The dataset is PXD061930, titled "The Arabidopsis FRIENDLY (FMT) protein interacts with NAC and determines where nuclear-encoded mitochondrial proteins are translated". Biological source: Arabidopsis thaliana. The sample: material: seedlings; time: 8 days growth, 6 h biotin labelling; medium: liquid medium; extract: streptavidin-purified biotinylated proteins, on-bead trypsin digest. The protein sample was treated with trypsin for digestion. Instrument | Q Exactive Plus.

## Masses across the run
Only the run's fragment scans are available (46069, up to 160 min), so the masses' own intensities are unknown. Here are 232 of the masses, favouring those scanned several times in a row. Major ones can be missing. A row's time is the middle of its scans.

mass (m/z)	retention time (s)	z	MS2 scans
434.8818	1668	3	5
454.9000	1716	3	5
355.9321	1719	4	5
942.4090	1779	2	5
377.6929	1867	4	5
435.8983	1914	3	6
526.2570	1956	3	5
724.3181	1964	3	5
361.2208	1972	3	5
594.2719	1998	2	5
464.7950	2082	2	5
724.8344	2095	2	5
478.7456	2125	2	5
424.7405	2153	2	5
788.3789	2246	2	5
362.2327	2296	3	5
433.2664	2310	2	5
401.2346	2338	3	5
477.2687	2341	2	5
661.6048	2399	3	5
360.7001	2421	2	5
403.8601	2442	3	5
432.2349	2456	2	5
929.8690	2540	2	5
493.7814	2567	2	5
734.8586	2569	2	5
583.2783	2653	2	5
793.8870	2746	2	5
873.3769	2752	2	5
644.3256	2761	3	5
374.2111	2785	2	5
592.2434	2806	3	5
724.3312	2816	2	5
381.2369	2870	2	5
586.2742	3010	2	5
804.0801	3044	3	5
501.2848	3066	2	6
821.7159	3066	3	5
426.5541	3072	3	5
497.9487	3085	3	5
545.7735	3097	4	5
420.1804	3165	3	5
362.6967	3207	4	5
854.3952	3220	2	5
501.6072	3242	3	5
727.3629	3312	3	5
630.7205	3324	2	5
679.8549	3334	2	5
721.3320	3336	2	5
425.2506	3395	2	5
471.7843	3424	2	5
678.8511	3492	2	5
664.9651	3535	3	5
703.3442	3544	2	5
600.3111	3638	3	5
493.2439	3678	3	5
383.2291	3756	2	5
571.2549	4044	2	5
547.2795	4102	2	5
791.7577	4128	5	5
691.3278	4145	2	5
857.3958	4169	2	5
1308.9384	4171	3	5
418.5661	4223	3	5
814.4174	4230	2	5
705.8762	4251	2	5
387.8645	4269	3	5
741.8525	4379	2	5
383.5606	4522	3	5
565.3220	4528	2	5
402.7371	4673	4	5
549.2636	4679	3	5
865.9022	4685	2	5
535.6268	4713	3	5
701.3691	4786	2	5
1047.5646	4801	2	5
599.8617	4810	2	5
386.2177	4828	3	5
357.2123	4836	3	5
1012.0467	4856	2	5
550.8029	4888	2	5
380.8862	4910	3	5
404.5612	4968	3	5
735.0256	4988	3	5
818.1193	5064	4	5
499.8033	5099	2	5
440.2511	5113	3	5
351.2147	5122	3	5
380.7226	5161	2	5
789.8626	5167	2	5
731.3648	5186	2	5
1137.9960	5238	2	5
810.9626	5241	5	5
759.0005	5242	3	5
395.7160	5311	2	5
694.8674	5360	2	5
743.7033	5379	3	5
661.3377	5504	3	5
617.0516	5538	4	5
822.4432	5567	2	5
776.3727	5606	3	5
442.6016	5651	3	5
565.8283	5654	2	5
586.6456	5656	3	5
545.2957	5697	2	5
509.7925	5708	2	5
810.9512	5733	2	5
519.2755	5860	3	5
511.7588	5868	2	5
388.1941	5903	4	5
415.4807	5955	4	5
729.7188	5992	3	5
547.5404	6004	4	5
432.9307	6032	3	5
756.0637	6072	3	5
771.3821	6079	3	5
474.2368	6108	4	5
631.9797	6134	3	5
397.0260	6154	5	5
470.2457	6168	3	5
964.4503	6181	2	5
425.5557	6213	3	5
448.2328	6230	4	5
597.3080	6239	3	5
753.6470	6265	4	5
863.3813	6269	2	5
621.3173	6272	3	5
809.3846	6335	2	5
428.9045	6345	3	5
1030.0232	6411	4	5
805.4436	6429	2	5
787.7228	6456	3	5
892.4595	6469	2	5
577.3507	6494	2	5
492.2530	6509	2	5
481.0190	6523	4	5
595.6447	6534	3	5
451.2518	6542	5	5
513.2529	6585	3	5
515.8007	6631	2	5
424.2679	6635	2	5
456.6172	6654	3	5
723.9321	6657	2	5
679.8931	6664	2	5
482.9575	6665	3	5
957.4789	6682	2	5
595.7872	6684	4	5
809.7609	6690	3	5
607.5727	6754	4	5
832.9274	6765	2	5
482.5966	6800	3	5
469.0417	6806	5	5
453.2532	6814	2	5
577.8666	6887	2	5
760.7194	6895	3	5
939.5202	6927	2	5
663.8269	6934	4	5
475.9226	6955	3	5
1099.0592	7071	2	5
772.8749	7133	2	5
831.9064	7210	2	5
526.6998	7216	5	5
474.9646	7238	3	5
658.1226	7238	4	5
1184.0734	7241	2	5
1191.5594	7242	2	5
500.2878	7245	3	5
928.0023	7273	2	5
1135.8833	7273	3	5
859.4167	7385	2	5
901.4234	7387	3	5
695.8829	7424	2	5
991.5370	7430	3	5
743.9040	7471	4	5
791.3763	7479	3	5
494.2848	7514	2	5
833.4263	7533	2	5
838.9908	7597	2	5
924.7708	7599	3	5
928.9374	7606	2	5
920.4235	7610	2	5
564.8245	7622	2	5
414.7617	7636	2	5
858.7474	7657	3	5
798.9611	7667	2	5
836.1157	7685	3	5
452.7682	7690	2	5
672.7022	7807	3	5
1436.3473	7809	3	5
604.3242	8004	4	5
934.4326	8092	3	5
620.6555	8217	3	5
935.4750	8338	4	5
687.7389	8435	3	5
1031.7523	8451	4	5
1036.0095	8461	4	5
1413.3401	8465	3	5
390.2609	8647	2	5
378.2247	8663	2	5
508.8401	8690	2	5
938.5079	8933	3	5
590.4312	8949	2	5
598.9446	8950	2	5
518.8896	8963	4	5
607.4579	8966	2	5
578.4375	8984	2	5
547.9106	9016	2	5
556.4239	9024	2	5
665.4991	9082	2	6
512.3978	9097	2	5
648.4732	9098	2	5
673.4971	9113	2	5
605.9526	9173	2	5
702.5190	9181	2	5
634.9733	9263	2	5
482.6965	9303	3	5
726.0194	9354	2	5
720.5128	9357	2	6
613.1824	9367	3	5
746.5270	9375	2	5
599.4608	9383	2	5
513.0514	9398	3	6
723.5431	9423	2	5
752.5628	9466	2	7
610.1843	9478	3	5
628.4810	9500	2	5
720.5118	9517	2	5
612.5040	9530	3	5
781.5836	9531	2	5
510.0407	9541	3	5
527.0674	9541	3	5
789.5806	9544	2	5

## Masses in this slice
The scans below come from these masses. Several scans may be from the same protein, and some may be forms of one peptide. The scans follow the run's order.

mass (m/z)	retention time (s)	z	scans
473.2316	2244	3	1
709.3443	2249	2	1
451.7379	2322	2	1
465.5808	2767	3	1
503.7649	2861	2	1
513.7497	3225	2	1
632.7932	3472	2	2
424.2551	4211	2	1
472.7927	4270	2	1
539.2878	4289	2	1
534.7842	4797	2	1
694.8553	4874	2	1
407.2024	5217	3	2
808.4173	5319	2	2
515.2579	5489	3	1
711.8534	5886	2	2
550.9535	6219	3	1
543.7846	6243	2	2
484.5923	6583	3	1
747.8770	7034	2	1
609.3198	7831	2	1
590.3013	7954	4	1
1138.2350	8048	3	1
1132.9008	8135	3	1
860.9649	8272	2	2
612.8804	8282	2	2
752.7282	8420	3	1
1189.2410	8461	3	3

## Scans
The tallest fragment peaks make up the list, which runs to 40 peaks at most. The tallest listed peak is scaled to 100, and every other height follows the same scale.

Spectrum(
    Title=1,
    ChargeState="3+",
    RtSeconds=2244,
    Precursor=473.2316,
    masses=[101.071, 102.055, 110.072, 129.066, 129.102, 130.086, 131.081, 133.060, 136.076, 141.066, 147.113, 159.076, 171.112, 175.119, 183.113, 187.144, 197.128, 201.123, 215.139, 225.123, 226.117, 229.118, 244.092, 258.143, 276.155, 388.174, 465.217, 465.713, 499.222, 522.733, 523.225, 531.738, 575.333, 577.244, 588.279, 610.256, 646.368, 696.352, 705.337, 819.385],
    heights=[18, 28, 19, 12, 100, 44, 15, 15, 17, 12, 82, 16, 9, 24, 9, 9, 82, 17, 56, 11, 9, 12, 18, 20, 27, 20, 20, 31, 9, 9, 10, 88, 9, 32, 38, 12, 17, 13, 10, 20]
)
Candidate: ELLDQNKGDEEK
Match confidence: confident, 99%
Protein: Protein SRC2 homolog (SRC2, O04023)
Annotation: 147.113 y1+; 276.155 y2+; 577.244 y5+; 705.337 y6+; 819.385 y7+; 531.738 y9++; 588.279 y10++; 129.102 y1-H2O+; 130.086 y1-NH3+; 258.143 y2-H2O+; 388.174 y3-NH3+; 465.217 y8-H2O++; 465.713 y8-NH3++; 522.733 y9-H2O++; 523.225 y9-NH3++; 225.123 b2-H2O+; 102.055 a1+; 215.139 a2+; 201.123 int LD-CO; 229.118 int LD; 244.092 int DQ; 101.071 immonium Q

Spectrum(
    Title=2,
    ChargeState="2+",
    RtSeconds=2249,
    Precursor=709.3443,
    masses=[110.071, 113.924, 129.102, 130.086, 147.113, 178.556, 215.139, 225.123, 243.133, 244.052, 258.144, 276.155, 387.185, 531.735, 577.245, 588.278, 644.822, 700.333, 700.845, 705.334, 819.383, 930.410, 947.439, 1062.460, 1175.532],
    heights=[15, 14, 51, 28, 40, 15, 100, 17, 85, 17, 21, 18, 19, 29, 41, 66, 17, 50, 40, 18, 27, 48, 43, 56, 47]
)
Same neutral mass as scan 1, at another charge and at about the same time. Recurring here: scan 1's y1+, y2+, y5+, y6+, y7+, y9++ and y10++.
Candidate: ELLDQNKGDEEK
Match confidence: confident, 99%
Protein: Protein SRC2 homolog (SRC2, O04023)
Annotation: 147.113 y1+; 276.155 y2+; 577.245 y5+; 705.334 y6+; 819.383 y7+; 947.439 y8+; 1062.460 y9+; 531.735 y9++; 1175.532 y10+; 588.278 y10++; 644.822 y11++; 243.133 b2+; 129.102 y1-H2O+; 130.086 y1-NH3+; 258.144 y2-H2O+; 387.185 y3-H2O+; 930.410 y8-NH3+; 225.123 b2-H2O+; 215.139 a2+; 700.333 parent-H2O++

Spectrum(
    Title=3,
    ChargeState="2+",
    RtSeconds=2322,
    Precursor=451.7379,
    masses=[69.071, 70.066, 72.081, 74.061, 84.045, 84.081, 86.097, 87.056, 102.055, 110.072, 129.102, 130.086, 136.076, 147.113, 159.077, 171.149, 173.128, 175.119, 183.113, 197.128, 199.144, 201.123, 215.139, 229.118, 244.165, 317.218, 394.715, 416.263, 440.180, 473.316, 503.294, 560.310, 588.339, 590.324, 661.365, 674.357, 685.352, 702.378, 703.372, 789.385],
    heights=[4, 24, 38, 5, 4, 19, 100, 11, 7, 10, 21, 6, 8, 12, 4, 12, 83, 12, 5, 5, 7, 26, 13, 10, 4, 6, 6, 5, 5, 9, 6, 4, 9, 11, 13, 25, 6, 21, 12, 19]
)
Candidate: IDGGSALNR
Match confidence: confident, 99%
Protein: Vacuolar protein sorting-associated protein 52 A (VPS52, Q94KD3) (or a close relative)
Annotation: 175.119 y1+; 560.310 y5+; 674.357 y7+; 789.385 y8+; 229.118 b2+; 201.123 a2+; 86.097 immonium L/I; 87.056 immonium N
Probably mixed in: ELASSGAIR, charge 2, m/z 452.25; its peaks: 416.263 y4+; 503.294 y5+; 590.324 y6+; 661.365 y7+

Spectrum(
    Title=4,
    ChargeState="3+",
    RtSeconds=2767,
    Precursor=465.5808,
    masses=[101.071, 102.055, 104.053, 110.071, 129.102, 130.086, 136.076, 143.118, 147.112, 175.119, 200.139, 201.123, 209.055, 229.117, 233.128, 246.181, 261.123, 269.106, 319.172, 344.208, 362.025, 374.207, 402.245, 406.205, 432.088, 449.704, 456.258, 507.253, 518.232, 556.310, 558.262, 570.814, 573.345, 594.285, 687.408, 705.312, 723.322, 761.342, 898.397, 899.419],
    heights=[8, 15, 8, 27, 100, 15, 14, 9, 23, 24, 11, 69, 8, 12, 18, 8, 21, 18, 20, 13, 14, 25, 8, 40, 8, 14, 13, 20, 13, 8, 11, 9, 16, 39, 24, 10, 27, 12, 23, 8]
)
Candidate: AKPYLVESTSGSR
Match confidence: confident, 98%
Protein: Prohibitin-6, mitochondrial (PHB6, Q9SIL6)
Annotation: 175.119 y1+; 319.172 y3+; 406.205 y4+; 507.253 y5+; 594.285 y6+; 723.322 y7+; 200.139 b2+; 573.345 b5+; 705.312 y7-H2O+; 556.310 b5-NH3+; 374.207 int PYL; 102.055 immonium E; 136.076 immonium Y

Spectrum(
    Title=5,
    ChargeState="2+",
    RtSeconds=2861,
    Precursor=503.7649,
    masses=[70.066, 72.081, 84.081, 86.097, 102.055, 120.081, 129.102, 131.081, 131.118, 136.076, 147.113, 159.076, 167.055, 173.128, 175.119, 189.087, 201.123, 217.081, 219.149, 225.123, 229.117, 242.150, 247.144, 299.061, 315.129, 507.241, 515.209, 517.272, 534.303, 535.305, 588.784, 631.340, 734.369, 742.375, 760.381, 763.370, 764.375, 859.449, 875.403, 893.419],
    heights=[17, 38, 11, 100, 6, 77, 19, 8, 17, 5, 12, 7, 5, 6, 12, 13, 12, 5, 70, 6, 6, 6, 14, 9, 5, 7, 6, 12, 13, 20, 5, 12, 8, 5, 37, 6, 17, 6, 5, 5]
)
Candidate: FVEADQAVK
Match confidence: confident, 99%
Protein: Vacuolar protein sorting-associated protein 52 A (VPS52, Q94KD3)
Annotation: 147.113 y1+; 631.340 y6+; 760.381 y7+; 859.449 y8+; 247.144 b2+; 129.102 y1-H2O+; 742.375 y7-H2O+; 219.149 a2+; 201.123 int VE-CO; 229.117 int VE; 315.129 int ADQ; 72.081 immonium V; 84.081 immonium K-NH3; 102.055 immonium E; 120.081 immonium F

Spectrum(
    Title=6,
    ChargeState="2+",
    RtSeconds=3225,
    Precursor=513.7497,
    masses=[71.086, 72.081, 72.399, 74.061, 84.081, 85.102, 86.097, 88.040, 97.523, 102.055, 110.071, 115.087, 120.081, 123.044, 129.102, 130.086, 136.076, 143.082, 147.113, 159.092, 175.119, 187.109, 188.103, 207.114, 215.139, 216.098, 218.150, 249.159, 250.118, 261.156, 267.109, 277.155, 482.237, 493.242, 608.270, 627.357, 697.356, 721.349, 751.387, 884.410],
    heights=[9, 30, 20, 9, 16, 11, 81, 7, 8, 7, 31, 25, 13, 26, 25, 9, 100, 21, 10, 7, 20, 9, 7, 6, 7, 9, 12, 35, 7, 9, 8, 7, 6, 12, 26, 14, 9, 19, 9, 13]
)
Candidate: AAYIDTMNK
Match confidence: confident, 99%
Protein: Vacuolar protein sorting-associated protein 52 A (VPS52, Q94KD3) (or a close relative)
Annotation: 147.113 y1+; 261.156 y2+; 493.242 y4+; 608.270 y5+; 721.349 y6+; 884.410 y7+; 143.082 b2+; 129.102 y1-H2O+; 130.086 y1-NH3+; 115.087 a2+; 249.159 int YI-CO; 277.155 int YI; 74.061 immonium T; 84.081 immonium K-NH3; 86.097 immonium L/I; 88.040 immonium D; 136.076 immonium Y

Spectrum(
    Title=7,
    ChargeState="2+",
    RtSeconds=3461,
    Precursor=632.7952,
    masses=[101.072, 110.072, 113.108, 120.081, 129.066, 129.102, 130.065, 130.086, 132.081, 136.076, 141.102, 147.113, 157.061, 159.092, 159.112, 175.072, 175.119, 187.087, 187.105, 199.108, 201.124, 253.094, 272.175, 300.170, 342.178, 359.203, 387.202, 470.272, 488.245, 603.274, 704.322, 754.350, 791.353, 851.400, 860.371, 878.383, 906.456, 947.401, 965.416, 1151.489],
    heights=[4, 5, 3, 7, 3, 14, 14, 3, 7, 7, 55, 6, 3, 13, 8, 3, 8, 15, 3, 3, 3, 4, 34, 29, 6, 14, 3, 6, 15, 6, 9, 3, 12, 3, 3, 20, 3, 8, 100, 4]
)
Candidate: LWSSSTDEPSR
Match confidence: confident, 99%
Protein: Protein kinase and PP2C-like domain-containing protein (At2g40860/At2g40870, Q940A2)
Annotation: 175.119 y1+; 359.203 y3+; 488.245 y4+; 603.274 y5+; 704.322 y6+; 791.353 y7+; 878.383 y8+; 965.416 y9+; 1151.489 y10+; 300.170 b2+; 387.202 b3+; 342.178 y3-NH3+; 860.371 y8-H2O+; 947.401 y9-H2O+; 272.175 a2+; 157.061 int SS-H2O; 175.072 int SS; 159.092 immonium W

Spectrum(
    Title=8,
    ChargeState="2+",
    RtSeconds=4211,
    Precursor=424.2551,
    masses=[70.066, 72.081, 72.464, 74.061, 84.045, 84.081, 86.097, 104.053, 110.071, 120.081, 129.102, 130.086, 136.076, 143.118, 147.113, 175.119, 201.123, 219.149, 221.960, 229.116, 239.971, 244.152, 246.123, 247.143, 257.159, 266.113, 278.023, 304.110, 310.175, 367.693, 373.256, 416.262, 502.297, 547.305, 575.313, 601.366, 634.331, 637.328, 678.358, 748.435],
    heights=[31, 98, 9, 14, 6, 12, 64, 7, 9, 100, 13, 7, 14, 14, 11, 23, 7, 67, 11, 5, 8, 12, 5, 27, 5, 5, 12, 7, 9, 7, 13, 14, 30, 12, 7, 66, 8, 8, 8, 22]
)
Candidate: VFVEVVR
Match confidence: confident, 99%
Protein: AIG2-like protein B (AIG2LB, Q9FIX1)
Annotation: 175.119 y1+; 373.256 y3+; 502.297 y4+; 601.366 y5+; 748.435 y6+; 247.143 b2+; 257.159 y2-NH3+; 219.149 a2+; 201.123 int VE-CO; 229.116 int VE; 72.081 immonium V; 84.045 immonium E-H2O; 120.081 immonium F

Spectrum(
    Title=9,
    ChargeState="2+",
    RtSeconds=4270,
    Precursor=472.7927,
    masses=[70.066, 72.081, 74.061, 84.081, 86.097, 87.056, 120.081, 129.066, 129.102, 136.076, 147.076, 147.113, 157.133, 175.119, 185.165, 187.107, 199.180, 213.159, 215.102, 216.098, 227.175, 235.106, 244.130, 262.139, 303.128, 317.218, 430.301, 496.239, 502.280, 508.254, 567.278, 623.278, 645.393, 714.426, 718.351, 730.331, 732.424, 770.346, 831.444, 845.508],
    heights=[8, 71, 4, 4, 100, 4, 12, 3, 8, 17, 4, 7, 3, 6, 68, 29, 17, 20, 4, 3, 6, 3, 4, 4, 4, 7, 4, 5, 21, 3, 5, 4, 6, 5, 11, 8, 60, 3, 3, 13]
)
Candidate: VLSTNLGLK
Match confidence: confident, 99%
Protein: Jasmonate-induced oxygenase 2 (JOX2, Q9FFF6)
Annotation: 147.113 y1+; 317.218 y3+; 430.301 y4+; 645.393 y6+; 732.424 y7+; 845.508 y8+; 213.159 b2+; 129.102 y1-H2O+; 185.165 a2+; 216.098 int TN; 303.128 int STN; 72.081 immonium V; 74.061 immonium T; 84.081 immonium K-NH3; 86.097 immonium L/I; 87.056 immonium N

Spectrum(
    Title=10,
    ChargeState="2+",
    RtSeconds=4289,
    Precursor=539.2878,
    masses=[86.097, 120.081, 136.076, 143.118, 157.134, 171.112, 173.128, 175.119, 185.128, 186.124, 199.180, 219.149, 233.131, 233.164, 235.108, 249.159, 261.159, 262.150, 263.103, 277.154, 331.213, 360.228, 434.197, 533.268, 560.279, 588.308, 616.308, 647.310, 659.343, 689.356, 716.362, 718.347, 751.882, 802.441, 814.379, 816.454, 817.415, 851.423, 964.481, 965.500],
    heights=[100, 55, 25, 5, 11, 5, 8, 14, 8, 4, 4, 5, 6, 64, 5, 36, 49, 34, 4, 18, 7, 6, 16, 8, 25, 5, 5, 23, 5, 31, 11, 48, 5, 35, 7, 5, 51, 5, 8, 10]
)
Candidate: LFVANVGDSR
Match confidence: confident, 99%
Protein: Protein kinase and PP2C-like domain-containing protein (At2g40860/At2g40870, Q940A2)
Annotation: 175.119 y1+; 262.150 y2+; 434.197 y4+; 533.268 y5+; 647.310 y6+; 718.347 y7+; 817.415 y8+; 964.481 y9+; 261.159 b2+; 360.228 b3+; 233.164 a2+; 143.118 int VA-CO; 171.112 int VA; 86.097 immonium L/I; 120.081 immonium F

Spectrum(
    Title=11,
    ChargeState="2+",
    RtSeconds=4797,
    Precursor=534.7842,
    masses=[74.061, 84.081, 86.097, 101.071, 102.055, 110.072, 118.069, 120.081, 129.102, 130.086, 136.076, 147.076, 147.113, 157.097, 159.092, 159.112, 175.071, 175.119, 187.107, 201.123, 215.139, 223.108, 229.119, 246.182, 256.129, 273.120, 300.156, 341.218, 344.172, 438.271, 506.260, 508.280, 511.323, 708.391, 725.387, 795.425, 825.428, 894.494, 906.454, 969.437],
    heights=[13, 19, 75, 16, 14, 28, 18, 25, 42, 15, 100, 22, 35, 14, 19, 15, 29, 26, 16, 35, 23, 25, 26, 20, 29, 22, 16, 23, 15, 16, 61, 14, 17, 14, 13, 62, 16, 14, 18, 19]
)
Candidate: SSVSTVFDVK
Match confidence: confident, 99%
Protein: Protein kinase and PP2C-like domain-containing protein (At2g40860/At2g40870, Q940A2)
Annotation: 147.113 y1+; 246.182 y2+; 508.280 y4+; 708.391 y6+; 795.425 y7+; 894.494 y8+; 175.071 b2+; 129.102 y1-H2O+; 130.086 y1-NH3+; 256.129 b3-H2O+; 147.076 a2+; 74.061 immonium T; 84.081 immonium K-NH3; 120.081 immonium F

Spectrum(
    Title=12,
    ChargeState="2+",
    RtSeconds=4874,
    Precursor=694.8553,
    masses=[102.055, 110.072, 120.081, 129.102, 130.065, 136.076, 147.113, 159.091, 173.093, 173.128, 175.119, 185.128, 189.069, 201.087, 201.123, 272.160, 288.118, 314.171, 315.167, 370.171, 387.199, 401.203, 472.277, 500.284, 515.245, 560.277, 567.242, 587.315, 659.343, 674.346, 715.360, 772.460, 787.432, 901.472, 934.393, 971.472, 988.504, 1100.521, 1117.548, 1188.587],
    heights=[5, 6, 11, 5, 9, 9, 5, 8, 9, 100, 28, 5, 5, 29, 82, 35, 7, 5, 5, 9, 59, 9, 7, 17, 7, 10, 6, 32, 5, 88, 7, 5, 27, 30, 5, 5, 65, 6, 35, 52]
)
Candidate: SLAESNLSSLPDR
Match confidence: confident, 99%
Protein: Jasmonate-induced oxygenase 2 (JOX2, Q9FFF6)
Annotation: 175.119 y1+; 387.199 y3+; 500.284 y4+; 587.315 y5+; 674.346 y6+; 787.432 y7+; 901.472 y8+; 988.504 y9+; 1117.548 y10+; 1188.587 y11+; 201.123 b2+; 272.160 b3+; 401.203 b4+; 715.360 b7+; 370.171 y3-NH3+; 971.472 y9-NH3+; 1100.521 y10-NH3+; 173.128 a2+; 173.093 int AE-CO; 185.128 int LA; 201.087 int AE; 288.118 int AES; 314.171 int LAE; 315.167 int SNL; 102.055 immonium E

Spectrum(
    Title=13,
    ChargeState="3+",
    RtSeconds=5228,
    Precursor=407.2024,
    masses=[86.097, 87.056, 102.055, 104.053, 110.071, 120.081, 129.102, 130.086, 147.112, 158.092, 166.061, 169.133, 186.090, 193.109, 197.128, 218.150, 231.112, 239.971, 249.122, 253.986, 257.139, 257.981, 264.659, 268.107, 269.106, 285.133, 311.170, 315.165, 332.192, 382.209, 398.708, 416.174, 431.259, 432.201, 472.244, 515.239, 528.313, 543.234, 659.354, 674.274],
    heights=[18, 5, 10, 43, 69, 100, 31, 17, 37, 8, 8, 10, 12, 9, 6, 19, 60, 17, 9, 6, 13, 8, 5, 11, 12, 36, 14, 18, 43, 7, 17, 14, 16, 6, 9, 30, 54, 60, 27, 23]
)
Candidate: EFFHMPVNAK
Match confidence: confident, 99%
Protein: Jasmonate-induced oxygenase 2 (JOX2, Q9FFF6)
Annotation: 147.112 y1+; 218.150 y2+; 332.192 y3+; 431.259 y4+; 528.313 y5+; 264.659 y5++; 659.354 y6+; 398.708 y7++; 472.244 y8++; 129.102 y1-H2O+; 130.086 y1-NH3+; 315.165 y3-NH3+; 543.234 b4-H2O+; 674.274 b5-H2O+; 102.055 a1+; 249.122 a2+; 169.133 int PV-CO; 197.128 int PV; 257.139 int FH-CO; 269.106 int HM; 285.133 int FH; 311.170 int PVN; 382.209 int PVNA; 416.174 int FHM; 432.201 int FFH; 87.056 immonium N; 104.053 immonium M; 110.071 immonium H; 120.081 immonium F

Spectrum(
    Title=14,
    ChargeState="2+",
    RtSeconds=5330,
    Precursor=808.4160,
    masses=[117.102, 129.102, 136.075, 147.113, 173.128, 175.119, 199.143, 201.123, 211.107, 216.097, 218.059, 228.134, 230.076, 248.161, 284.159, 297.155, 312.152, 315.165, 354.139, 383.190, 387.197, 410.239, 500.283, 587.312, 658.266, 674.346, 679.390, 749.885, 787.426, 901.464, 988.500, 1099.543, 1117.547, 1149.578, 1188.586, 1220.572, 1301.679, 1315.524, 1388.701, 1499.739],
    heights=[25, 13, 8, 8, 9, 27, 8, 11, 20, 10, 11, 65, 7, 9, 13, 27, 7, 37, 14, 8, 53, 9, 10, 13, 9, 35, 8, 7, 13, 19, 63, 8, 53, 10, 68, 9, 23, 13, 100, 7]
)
Against scan 12, the neutral mass is about 227.12 Da heavier. The peaks in common include that scan's y4+, y5+, y6+, y7+, y8+, y9+, y10+ and y11+.
Candidate: VQSLAESNLSSLPDR
Match confidence: confident, 99%
Protein: Jasmonate-induced oxygenase 2 (JOX2, Q9FFF6)
Annotation: 175.119 y1+; 387.197 y3+; 500.283 y4+; 587.312 y5+; 674.346 y6+; 787.426 y7+; 901.464 y8+; 988.500 y9+; 1117.547 y10+; 1188.586 y11+; 1301.679 y12+; 1388.701 y13+; 228.134 b2+; 315.165 b3+; 1499.739 y14-NH3+; 749.885 y14-H2O++; 211.107 b2-NH3+; 297.155 b3-H2O+; 410.239 b4-H2O+; 173.128 int SL-CO; 201.123 int SL; 216.097 int QS

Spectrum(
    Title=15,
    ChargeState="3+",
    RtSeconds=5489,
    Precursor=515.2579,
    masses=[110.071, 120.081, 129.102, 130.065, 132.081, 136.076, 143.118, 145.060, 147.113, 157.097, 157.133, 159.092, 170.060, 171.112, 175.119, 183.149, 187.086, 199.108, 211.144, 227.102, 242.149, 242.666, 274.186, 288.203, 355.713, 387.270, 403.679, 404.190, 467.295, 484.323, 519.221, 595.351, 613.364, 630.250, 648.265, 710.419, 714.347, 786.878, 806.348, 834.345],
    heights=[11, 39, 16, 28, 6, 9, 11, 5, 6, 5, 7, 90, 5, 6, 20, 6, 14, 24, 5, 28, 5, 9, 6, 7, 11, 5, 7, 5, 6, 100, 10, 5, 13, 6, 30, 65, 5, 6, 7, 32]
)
Candidate: KGSMDEWPEPIVR
Match confidence: confident, 99%
Protein: Jasmonate-induced oxygenase 2 (JOX2, Q9FFF6)
Annotation: 175.119 y1+; 274.186 y2+; 387.270 y3+; 484.323 y4+; 242.666 y4++; 613.364 y5+; 710.419 y6+; 355.713 y6++; 404.190 b4+; 519.221 b5+; 648.265 b6+; 834.345 b7+; 467.295 y4-NH3+; 595.351 y5-H2O+; 630.250 b6-H2O+; 806.348 a7+; 145.060 int GS; 183.149 int PI-CO; 199.108 int PE-CO; 211.144 int PI; 227.102 int PE; 159.092 immonium W

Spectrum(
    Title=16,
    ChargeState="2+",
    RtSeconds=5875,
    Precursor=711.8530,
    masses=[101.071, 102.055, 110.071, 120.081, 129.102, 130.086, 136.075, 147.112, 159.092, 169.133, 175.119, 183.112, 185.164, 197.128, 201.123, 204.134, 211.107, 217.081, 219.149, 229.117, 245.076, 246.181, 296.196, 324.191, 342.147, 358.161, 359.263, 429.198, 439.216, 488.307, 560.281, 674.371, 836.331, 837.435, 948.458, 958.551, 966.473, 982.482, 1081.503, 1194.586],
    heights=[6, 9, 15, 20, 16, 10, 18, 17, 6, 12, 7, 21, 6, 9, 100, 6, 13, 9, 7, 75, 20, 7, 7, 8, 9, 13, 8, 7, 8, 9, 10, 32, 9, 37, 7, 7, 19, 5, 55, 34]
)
Candidate: EVIDEYGEELVK
Match confidence: confident, 99%
Protein: Jasmonate-induced oxygenase 2 (JOX2, Q9FFF6)
Annotation: 147.112 y1+; 246.181 y2+; 359.263 y3+; 488.307 y4+; 674.371 y6+; 837.435 y7+; 966.473 y8+; 1081.503 y9+; 1194.586 y10+; 229.117 b2+; 129.102 y1-H2O+; 130.086 y1-NH3+; 948.458 y8-H2O+; 211.107 b2-H2O+; 324.191 b3-H2O+; 439.216 b4-H2O+; 102.055 a1+; 201.123 a2+; 217.081 int DE-CO; 245.076 int DE; 358.161 int IDE; 429.198 int GEEL; 136.075 immonium Y

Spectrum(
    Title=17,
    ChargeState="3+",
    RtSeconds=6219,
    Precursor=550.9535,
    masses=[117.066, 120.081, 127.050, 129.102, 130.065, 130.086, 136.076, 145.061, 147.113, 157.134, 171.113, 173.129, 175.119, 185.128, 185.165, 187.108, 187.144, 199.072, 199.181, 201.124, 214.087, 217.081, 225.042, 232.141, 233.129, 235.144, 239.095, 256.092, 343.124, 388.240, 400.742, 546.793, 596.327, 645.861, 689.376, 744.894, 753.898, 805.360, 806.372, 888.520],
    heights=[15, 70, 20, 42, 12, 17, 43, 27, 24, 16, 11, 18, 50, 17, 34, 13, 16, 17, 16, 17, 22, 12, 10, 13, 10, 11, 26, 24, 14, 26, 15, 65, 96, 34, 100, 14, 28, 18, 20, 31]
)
Candidate: GSESVVYEAILDGRR
Match confidence: confident, 99%
Protein: Protein kinase and PP2C-like domain-containing protein (At2g40860/At2g40870, Q940A2)
Annotation: 175.119 y1+; 388.240 y3+; 400.742 y7++; 546.793 y9++; 596.327 y10++; 645.861 y11++; 689.376 y12++; 753.898 y13++; 145.061 b2+; 744.894 y13-H2O++; 127.050 b2-H2O+; 256.092 b3-H2O+; 343.124 b4-H2O+; 117.066 a2+; 157.134 int AI-CO; 185.128 int AI; 187.108 int SV; 199.072 int SE-H2O; 217.081 int SE; 136.076 immonium Y

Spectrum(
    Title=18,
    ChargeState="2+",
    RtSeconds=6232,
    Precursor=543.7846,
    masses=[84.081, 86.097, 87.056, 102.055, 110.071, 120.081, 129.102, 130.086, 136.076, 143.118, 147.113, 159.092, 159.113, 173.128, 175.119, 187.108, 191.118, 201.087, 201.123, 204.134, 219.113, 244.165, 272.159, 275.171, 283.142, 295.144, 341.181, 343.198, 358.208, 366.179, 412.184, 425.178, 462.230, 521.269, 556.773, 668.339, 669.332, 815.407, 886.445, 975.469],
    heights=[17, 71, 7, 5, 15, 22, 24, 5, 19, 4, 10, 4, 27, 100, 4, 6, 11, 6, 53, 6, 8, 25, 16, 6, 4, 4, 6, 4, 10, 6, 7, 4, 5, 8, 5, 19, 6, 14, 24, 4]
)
Candidate: SLAFFYNPK
Match confidence: confident, 99%
Protein: Jasmonate-induced oxygenase 2 (JOX2, Q9FFF6) (or a close relative)
Annotation: 147.113 y1+; 244.165 y2+; 358.208 y3+; 521.269 y4+; 668.339 y5+; 815.407 y6+; 886.445 y7+; 201.123 b2+; 272.159 b3+; 129.102 y1-H2O+; 130.086 y1-NH3+; 341.181 y3-NH3+; 173.128 a2+; 191.118 int AF-CO; 219.113 int AF; 295.144 int FF; 366.179 int AFF; 425.178 int FYN; 84.081 immonium K-NH3; 86.097 immonium L/I; 87.056 immonium N; 120.081 immonium F; 136.076 immonium Y

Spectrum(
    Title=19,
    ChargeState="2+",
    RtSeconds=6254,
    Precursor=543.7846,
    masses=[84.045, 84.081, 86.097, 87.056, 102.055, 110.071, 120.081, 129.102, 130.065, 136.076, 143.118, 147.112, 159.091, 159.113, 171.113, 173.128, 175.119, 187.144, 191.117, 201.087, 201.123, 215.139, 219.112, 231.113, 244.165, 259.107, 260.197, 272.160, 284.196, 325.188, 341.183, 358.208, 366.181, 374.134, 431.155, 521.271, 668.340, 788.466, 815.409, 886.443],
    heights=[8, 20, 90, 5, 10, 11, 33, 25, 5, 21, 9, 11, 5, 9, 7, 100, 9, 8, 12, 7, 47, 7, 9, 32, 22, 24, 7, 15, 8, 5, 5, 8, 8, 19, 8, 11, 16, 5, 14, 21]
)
The same precursor as scan 18 and at about the same time. Shared peaks include that scan's b3+, y1+, y2+, y3+, y4+, y5+, y6+ and y7+.
Candidate: SLAFFYNPK
Match confidence: confident, 99%
Protein: Jasmonate-induced oxygenase 2 (JOX2, Q9FFF6) (or a close relative)
Annotation: 147.112 y1+; 244.165 y2+; 358.208 y3+; 521.271 y4+; 668.340 y5+; 815.409 y6+; 886.443 y7+; 201.123 b2+; 272.160 b3+; 129.102 y1-H2O+; 341.183 y3-NH3+; 173.128 a2+; 191.117 int AF-CO; 219.112 int AF; 366.181 int AFF; 84.081 immonium K-NH3; 86.097 immonium L/I; 87.056 immonium N; 120.081 immonium F; 136.076 immonium Y

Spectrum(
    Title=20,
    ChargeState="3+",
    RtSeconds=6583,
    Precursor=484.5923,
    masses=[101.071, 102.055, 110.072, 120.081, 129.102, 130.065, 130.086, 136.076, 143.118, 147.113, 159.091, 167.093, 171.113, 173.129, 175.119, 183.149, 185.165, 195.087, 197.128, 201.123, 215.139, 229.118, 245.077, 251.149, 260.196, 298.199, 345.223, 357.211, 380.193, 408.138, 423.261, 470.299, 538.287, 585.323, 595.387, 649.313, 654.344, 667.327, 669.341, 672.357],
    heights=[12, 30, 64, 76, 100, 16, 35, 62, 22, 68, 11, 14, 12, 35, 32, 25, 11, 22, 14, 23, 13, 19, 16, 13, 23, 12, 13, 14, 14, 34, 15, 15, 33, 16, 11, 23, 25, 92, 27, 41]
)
Candidate: KVELDSIEDYIK
Match confidence: confident, 99%
Protein: Vacuolar protein sorting-associated protein 52 A (VPS52, Q94KD3)
Annotation: 147.113 y1+; 260.196 y2+; 423.261 y3+; 538.287 y4+; 667.327 y5+; 357.211 b3+; 470.299 b4+; 585.323 b5+; 672.357 b6+; 129.102 y1-H2O+; 130.086 y1-NH3+; 649.313 y5-H2O+; 654.344 b6-H2O+; 408.138 int EDY; 102.055 immonium E; 136.076 immonium Y

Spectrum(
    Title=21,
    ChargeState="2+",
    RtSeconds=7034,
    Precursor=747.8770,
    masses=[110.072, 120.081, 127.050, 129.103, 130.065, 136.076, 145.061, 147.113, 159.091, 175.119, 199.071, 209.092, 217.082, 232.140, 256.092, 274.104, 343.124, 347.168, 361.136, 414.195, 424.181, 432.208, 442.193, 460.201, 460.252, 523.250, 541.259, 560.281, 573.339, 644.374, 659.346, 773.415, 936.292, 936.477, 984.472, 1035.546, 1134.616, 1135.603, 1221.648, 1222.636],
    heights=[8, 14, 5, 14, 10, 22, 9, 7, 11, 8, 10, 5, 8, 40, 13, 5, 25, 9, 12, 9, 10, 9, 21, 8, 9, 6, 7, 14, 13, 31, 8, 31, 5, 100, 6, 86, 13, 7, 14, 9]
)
Relative to scan 17, this peptide measures about 156.10 Da lighter. Shared peaks include that scan's b2+ and y1+. Shifted by that mass: scan 17's y3+ to 232.140 (y2+ here).
Candidate: GSESVVYEAILDGR
Match confidence: confident, 99%
Protein: Protein kinase and PP2C-like domain-containing protein (At2g40860/At2g40870, Q940A2)
Annotation: 175.119 y1+; 232.140 y2+; 347.168 y3+; 460.252 y4+; 573.339 y5+; 644.374 y6+; 773.415 y7+; 936.477 y8+; 1035.546 y9+; 1134.616 y10+; 1221.648 y11+; 145.061 b2+; 274.104 b3+; 361.136 b4+; 460.201 b5+; 127.050 b2-H2O+; 256.092 b3-H2O+; 343.124 b4-H2O+; 442.193 b5-H2O+; 541.259 b6-H2O+; 432.208 a5+; 199.071 int SE-H2O; 217.082 int SE; 136.076 immonium Y

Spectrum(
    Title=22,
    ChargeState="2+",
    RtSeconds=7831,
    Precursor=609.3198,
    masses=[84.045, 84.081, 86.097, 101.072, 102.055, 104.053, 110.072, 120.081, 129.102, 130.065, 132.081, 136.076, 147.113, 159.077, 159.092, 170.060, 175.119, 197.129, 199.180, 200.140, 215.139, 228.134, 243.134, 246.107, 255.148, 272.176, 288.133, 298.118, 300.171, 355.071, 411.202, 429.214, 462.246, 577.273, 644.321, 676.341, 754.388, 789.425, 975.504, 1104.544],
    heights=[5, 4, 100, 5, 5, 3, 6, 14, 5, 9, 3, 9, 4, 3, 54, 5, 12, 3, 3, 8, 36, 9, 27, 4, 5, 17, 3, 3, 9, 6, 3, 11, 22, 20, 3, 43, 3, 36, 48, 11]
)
Candidate: IEWLVDTWR
Match confidence: confident, 99%
Protein: Protein kinase and PP2C-like domain-containing protein (At2g40860/At2g40870, Q940A2)
Annotation: 175.119 y1+; 462.246 y3+; 577.273 y4+; 676.341 y5+; 789.425 y6+; 975.504 y7+; 1104.544 y8+; 243.134 b2+; 429.214 b3+; 411.202 b3-H2O+; 215.139 a2+; 272.176 int WL-CO; 288.133 int TW; 300.171 int WL; 84.045 immonium E-H2O; 86.097 immonium L/I; 102.055 immonium E; 159.092 immonium W

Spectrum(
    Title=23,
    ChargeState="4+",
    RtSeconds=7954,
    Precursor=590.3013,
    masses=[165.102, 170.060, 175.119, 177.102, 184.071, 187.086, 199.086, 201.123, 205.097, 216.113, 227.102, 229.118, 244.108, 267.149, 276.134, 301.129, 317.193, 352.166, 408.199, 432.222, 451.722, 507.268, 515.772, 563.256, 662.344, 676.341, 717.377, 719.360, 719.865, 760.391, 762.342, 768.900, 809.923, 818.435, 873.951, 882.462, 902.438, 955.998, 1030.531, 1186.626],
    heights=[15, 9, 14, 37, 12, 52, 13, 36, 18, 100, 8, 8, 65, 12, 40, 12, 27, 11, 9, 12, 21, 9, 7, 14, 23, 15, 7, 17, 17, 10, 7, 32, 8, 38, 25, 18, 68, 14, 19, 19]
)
Candidate: GWGFFQVVNHGVKPELMDAAR
Match confidence: confident, 99%
Protein: Jasmonate-induced oxygenase 2 (JOX2, Q9FFF6)
Annotation: 175.119 y1+; 317.193 y3+; 432.222 y4+; 563.256 y5+; 676.341 y6+; 902.438 y8+; 451.722 y8++; 1030.531 y9+; 515.772 y9++; 1186.626 y11+; 662.344 y12++; 719.360 y13++; 768.900 y14++; 818.435 y15++; 882.462 y16++; 955.998 y17++; 244.108 b2+; 301.129 b3+; 760.391 y14-NH3++; 809.923 y15-NH3++; 873.951 y16-NH3++; 719.865 b13-H2O++; 216.113 a2+; 177.102 int GF-CO; 205.097 int GF; 227.102 int PE; 276.134 int FQ; 352.166 int GFF; 408.199 int VNHG

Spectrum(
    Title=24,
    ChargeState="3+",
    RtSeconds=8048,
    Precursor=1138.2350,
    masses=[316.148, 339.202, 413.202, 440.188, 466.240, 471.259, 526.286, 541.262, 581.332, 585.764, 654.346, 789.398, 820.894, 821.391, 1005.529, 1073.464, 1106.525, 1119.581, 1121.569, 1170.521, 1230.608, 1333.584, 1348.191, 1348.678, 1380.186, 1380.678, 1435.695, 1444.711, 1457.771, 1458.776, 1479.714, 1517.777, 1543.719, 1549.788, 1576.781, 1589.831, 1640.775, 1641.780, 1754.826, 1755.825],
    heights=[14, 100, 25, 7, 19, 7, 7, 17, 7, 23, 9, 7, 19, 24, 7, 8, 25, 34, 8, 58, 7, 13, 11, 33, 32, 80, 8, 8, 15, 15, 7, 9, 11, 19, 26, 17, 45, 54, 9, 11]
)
Candidate: SDIPIQPLQELVSTHNPPLYPPM(+15.99)TFDQYR
Match confidence: probable, 90%
Protein: Jasmonate-induced oxygenase 2 (JOX2, Q9FFF6)
Annotation: 466.240 y3+; 1073.464 y8+; 1170.521 y9+; 585.764 y9++; 1333.584 y10+; 1543.719 y12+; 1640.775 y13+; 820.894 y13++; 1754.826 y14+; 1380.186 y23++; 316.148 b3+; 413.202 b4+; 526.286 b5+; 654.346 b6+; 1106.525 y9-CH4SO+; 1479.714 y12-CH4SO+; 1576.781 y13-CH4SO+; 1435.695 y24-NH3++; 339.202 int PIQ; 440.188 int STHN; 471.259 int PPLY; 581.332 int PLQEL; 821.391 y13++ M+1; 1380.678 y23++ M+1; 1641.780 y13+ M+1; 1755.825 y14+ M+1

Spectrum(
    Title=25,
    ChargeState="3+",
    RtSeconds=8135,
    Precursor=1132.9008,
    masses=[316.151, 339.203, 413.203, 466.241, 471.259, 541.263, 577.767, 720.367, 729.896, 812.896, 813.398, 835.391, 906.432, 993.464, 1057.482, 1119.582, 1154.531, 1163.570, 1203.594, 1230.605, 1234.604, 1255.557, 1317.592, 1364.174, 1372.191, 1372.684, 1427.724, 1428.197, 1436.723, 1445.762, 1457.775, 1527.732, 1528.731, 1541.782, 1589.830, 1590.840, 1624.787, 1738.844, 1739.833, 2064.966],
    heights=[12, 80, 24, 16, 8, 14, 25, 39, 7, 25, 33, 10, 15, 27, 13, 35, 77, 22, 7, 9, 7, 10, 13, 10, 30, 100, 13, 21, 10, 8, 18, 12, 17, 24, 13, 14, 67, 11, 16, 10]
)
Against scan 24, the neutral mass is about 16.00 Da lighter. Recurring here: scan 24's b3+, b4+ and y3+. Shifted by that mass, divided by the ion's charge: scan 24's y8+ to 1057.482, y9+ to 1154.531, y9++ to 577.767, y10+ to 1317.592, y12+ to 1527.732.
Candidate: SDIPIQPLQELVSTHNPPLYPPMTFDQYR
Match confidence: probable, 90%
Protein: Jasmonate-induced oxygenase 2 (JOX2, Q9FFF6)
Annotation: 466.241 y3+; 1057.482 y8+; 1154.531 y9+; 577.767 y9++; 1317.592 y10+; 1527.732 y12+; 1624.787 y13+; 812.896 y13++; 1738.844 y14+; 1372.191 y23++; 316.151 b3+; 413.203 b4+; 339.203 int PIQ; 471.259 int PPLY; 813.398 y13++ M+1; 1528.731 y12+ M+1; 1739.833 y14+ M+1

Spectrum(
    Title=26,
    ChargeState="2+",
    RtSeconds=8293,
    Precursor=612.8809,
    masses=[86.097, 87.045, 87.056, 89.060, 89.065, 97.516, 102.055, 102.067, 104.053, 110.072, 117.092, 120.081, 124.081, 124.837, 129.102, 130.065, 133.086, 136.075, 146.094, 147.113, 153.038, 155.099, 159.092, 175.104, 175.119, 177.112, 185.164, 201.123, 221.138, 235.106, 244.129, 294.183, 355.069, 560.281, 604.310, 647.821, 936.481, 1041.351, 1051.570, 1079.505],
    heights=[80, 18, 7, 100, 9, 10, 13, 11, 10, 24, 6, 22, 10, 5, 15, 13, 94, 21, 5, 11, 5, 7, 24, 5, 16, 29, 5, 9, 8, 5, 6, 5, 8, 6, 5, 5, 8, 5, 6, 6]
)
Candidate: none found

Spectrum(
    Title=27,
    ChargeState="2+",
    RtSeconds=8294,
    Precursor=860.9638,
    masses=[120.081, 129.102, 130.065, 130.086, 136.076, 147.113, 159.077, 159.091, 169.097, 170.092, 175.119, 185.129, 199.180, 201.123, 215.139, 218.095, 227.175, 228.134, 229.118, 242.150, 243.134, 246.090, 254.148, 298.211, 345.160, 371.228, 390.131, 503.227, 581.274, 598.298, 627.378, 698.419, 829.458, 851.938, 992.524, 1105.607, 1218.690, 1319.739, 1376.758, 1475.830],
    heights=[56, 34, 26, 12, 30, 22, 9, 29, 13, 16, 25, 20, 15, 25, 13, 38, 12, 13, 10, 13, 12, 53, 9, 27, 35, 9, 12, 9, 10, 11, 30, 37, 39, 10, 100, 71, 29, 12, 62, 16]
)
Candidate: NMVGTLIYMAPEILR
Match confidence: confident, 99%
Protein: Protein kinase and PP2C-like domain-containing protein (At2g40860/At2g40870, Q940A2)
Annotation: 175.119 y1+; 627.378 y5+; 698.419 y6+; 829.458 y7+; 992.524 y8+; 1105.607 y9+; 1218.690 y10+; 1319.739 y11+; 1376.758 y12+; 1475.830 y13+; 246.090 b2+; 345.160 b3+; 503.227 b5+; 598.298 b6-H2O+; 218.095 a2+; 159.077 int GT; 169.097 int AP; 199.180 int LI-CO; 215.139 int TL; 227.175 int LI; 243.134 int EI; 371.228 int VGTL; 136.076 immonium Y

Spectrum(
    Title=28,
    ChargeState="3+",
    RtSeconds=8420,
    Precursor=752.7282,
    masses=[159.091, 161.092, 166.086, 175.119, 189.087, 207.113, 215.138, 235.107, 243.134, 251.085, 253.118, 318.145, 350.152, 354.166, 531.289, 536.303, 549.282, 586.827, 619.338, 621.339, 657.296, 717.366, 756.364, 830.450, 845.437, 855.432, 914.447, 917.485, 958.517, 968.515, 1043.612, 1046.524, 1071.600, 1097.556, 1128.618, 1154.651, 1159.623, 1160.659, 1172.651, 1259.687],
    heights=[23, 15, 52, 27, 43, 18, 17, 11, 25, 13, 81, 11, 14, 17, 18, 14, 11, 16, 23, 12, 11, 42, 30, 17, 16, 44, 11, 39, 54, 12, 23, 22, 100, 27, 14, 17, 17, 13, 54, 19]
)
Candidate: RPSSDNVVLELESIWEQVR
Match confidence: confident, 99%
Protein: Protein kinase and PP2C-like domain-containing protein (At2g40860/At2g40870, Q940A2)
Annotation: 175.119 y1+; 531.289 y4+; 717.366 y5+; 830.450 y6+; 917.485 y7+; 1046.524 y8+; 657.296 b6+; 756.364 b7+; 855.432 b8+; 968.515 b9+; 1097.556 b10+; 549.282 b10++; 159.091 immonium W

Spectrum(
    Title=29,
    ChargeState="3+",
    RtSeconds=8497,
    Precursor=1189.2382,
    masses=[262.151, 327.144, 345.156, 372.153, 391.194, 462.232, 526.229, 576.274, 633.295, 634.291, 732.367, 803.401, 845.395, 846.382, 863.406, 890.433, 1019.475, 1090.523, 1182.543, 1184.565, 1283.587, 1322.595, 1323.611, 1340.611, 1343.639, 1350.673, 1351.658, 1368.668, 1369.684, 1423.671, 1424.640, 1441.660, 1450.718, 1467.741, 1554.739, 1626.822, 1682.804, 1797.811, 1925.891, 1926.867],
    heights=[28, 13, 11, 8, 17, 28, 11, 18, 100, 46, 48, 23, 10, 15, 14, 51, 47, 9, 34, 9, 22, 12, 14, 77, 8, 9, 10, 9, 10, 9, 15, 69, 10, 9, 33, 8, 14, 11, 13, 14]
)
Candidate: no confident match

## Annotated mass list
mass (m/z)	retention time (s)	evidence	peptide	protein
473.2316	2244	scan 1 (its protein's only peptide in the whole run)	ELLDQNKGDEEK	SRC2 (rests on one peptide)
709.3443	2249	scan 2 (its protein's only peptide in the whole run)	ELLDQNKGDEEK	SRC2 (rests on one peptide)
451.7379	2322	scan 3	IDGGSALNR	VPS52 (or a close relative)
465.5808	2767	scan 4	AKPYLVESTSGSR	PHB6
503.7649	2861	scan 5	FVEADQAVK	VPS52
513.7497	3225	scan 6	AAYIDTMNK	VPS52 (or a close relative)
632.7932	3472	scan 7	LWSSSTDEPSR	At2g40860/At2g40870
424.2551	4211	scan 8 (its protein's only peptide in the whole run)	VFVEVVR	AIG2LB (rests on one peptide)
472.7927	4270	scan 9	VLSTNLGLK	JOX2
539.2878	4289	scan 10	LFVANVGDSR	At2g40860/At2g40870
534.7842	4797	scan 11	SSVSTVFDVK	At2g40860/At2g40870
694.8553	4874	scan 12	SLAESNLSSLPDR	JOX2
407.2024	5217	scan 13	EFFHMPVNAK	JOX2
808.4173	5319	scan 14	VQSLAESNLSSLPDR	JOX2
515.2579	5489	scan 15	KGSMDEWPEPIVR	JOX2
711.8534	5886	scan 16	EVIDEYGEELVK	JOX2
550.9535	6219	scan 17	GSESVVYEAILDGRR	At2g40860/At2g40870
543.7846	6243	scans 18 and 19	SLAFFYNPK	JOX2 (or a close relative)
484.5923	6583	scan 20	KVELDSIEDYIK	VPS52
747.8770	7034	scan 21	GSESVVYEAILDGR	At2g40860/At2g40870
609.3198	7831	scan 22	IEWLVDTWR	At2g40860/At2g40870
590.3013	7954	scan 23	GWGFFQVVNHGVKPELMDAAR	JOX2
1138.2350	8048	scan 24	SDIPIQPLQELVSTHNPPLYPPM(+15.99)TFDQYR	JOX2
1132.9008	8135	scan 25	SDIPIQPLQELVSTHNPPLYPPMTFDQYR	JOX2
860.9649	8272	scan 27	NMVGTLIYMAPEILR	At2g40860/At2g40870
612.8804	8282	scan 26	unlabelled	-
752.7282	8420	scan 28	RPSSDNVVLELESIWEQVR	At2g40860/At2g40870
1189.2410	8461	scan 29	unlabelled	-

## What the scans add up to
- Scans 3, 5, 6 and 20: 4 peptides of Vacuolar protein sorting-associated protein 52 A (VPS52, Q94KD3). These scans cover residues 85-96, 199-207, 279-287 and 680-688 of its 707 residues. 2 of the peptides could also come from a close relative.
- Scans 7, 10, 11, 17, 21, 22, 27 and 28: 8 peptides of Protein kinase and PP2C-like domain-containing protein (At2g40860/At2g40870, Q940A2). These scans cover residues 39-53, 199-213, 301-319, 366-386, 504-513 and 547-555 of its 658 residues.
- Scans 9, 12, 13, 14, 15, 16, 18, 19, 23, 24 and 25: 9 peptides of Jasmonate-induced oxygenase 2 (JOX2, Q9FFF6). These scans cover residues 14-41, 91-111, 116-125, 180-191, 199-207 and 313-350 of its 371 residues. 1 of the peptides could also come from a close relative.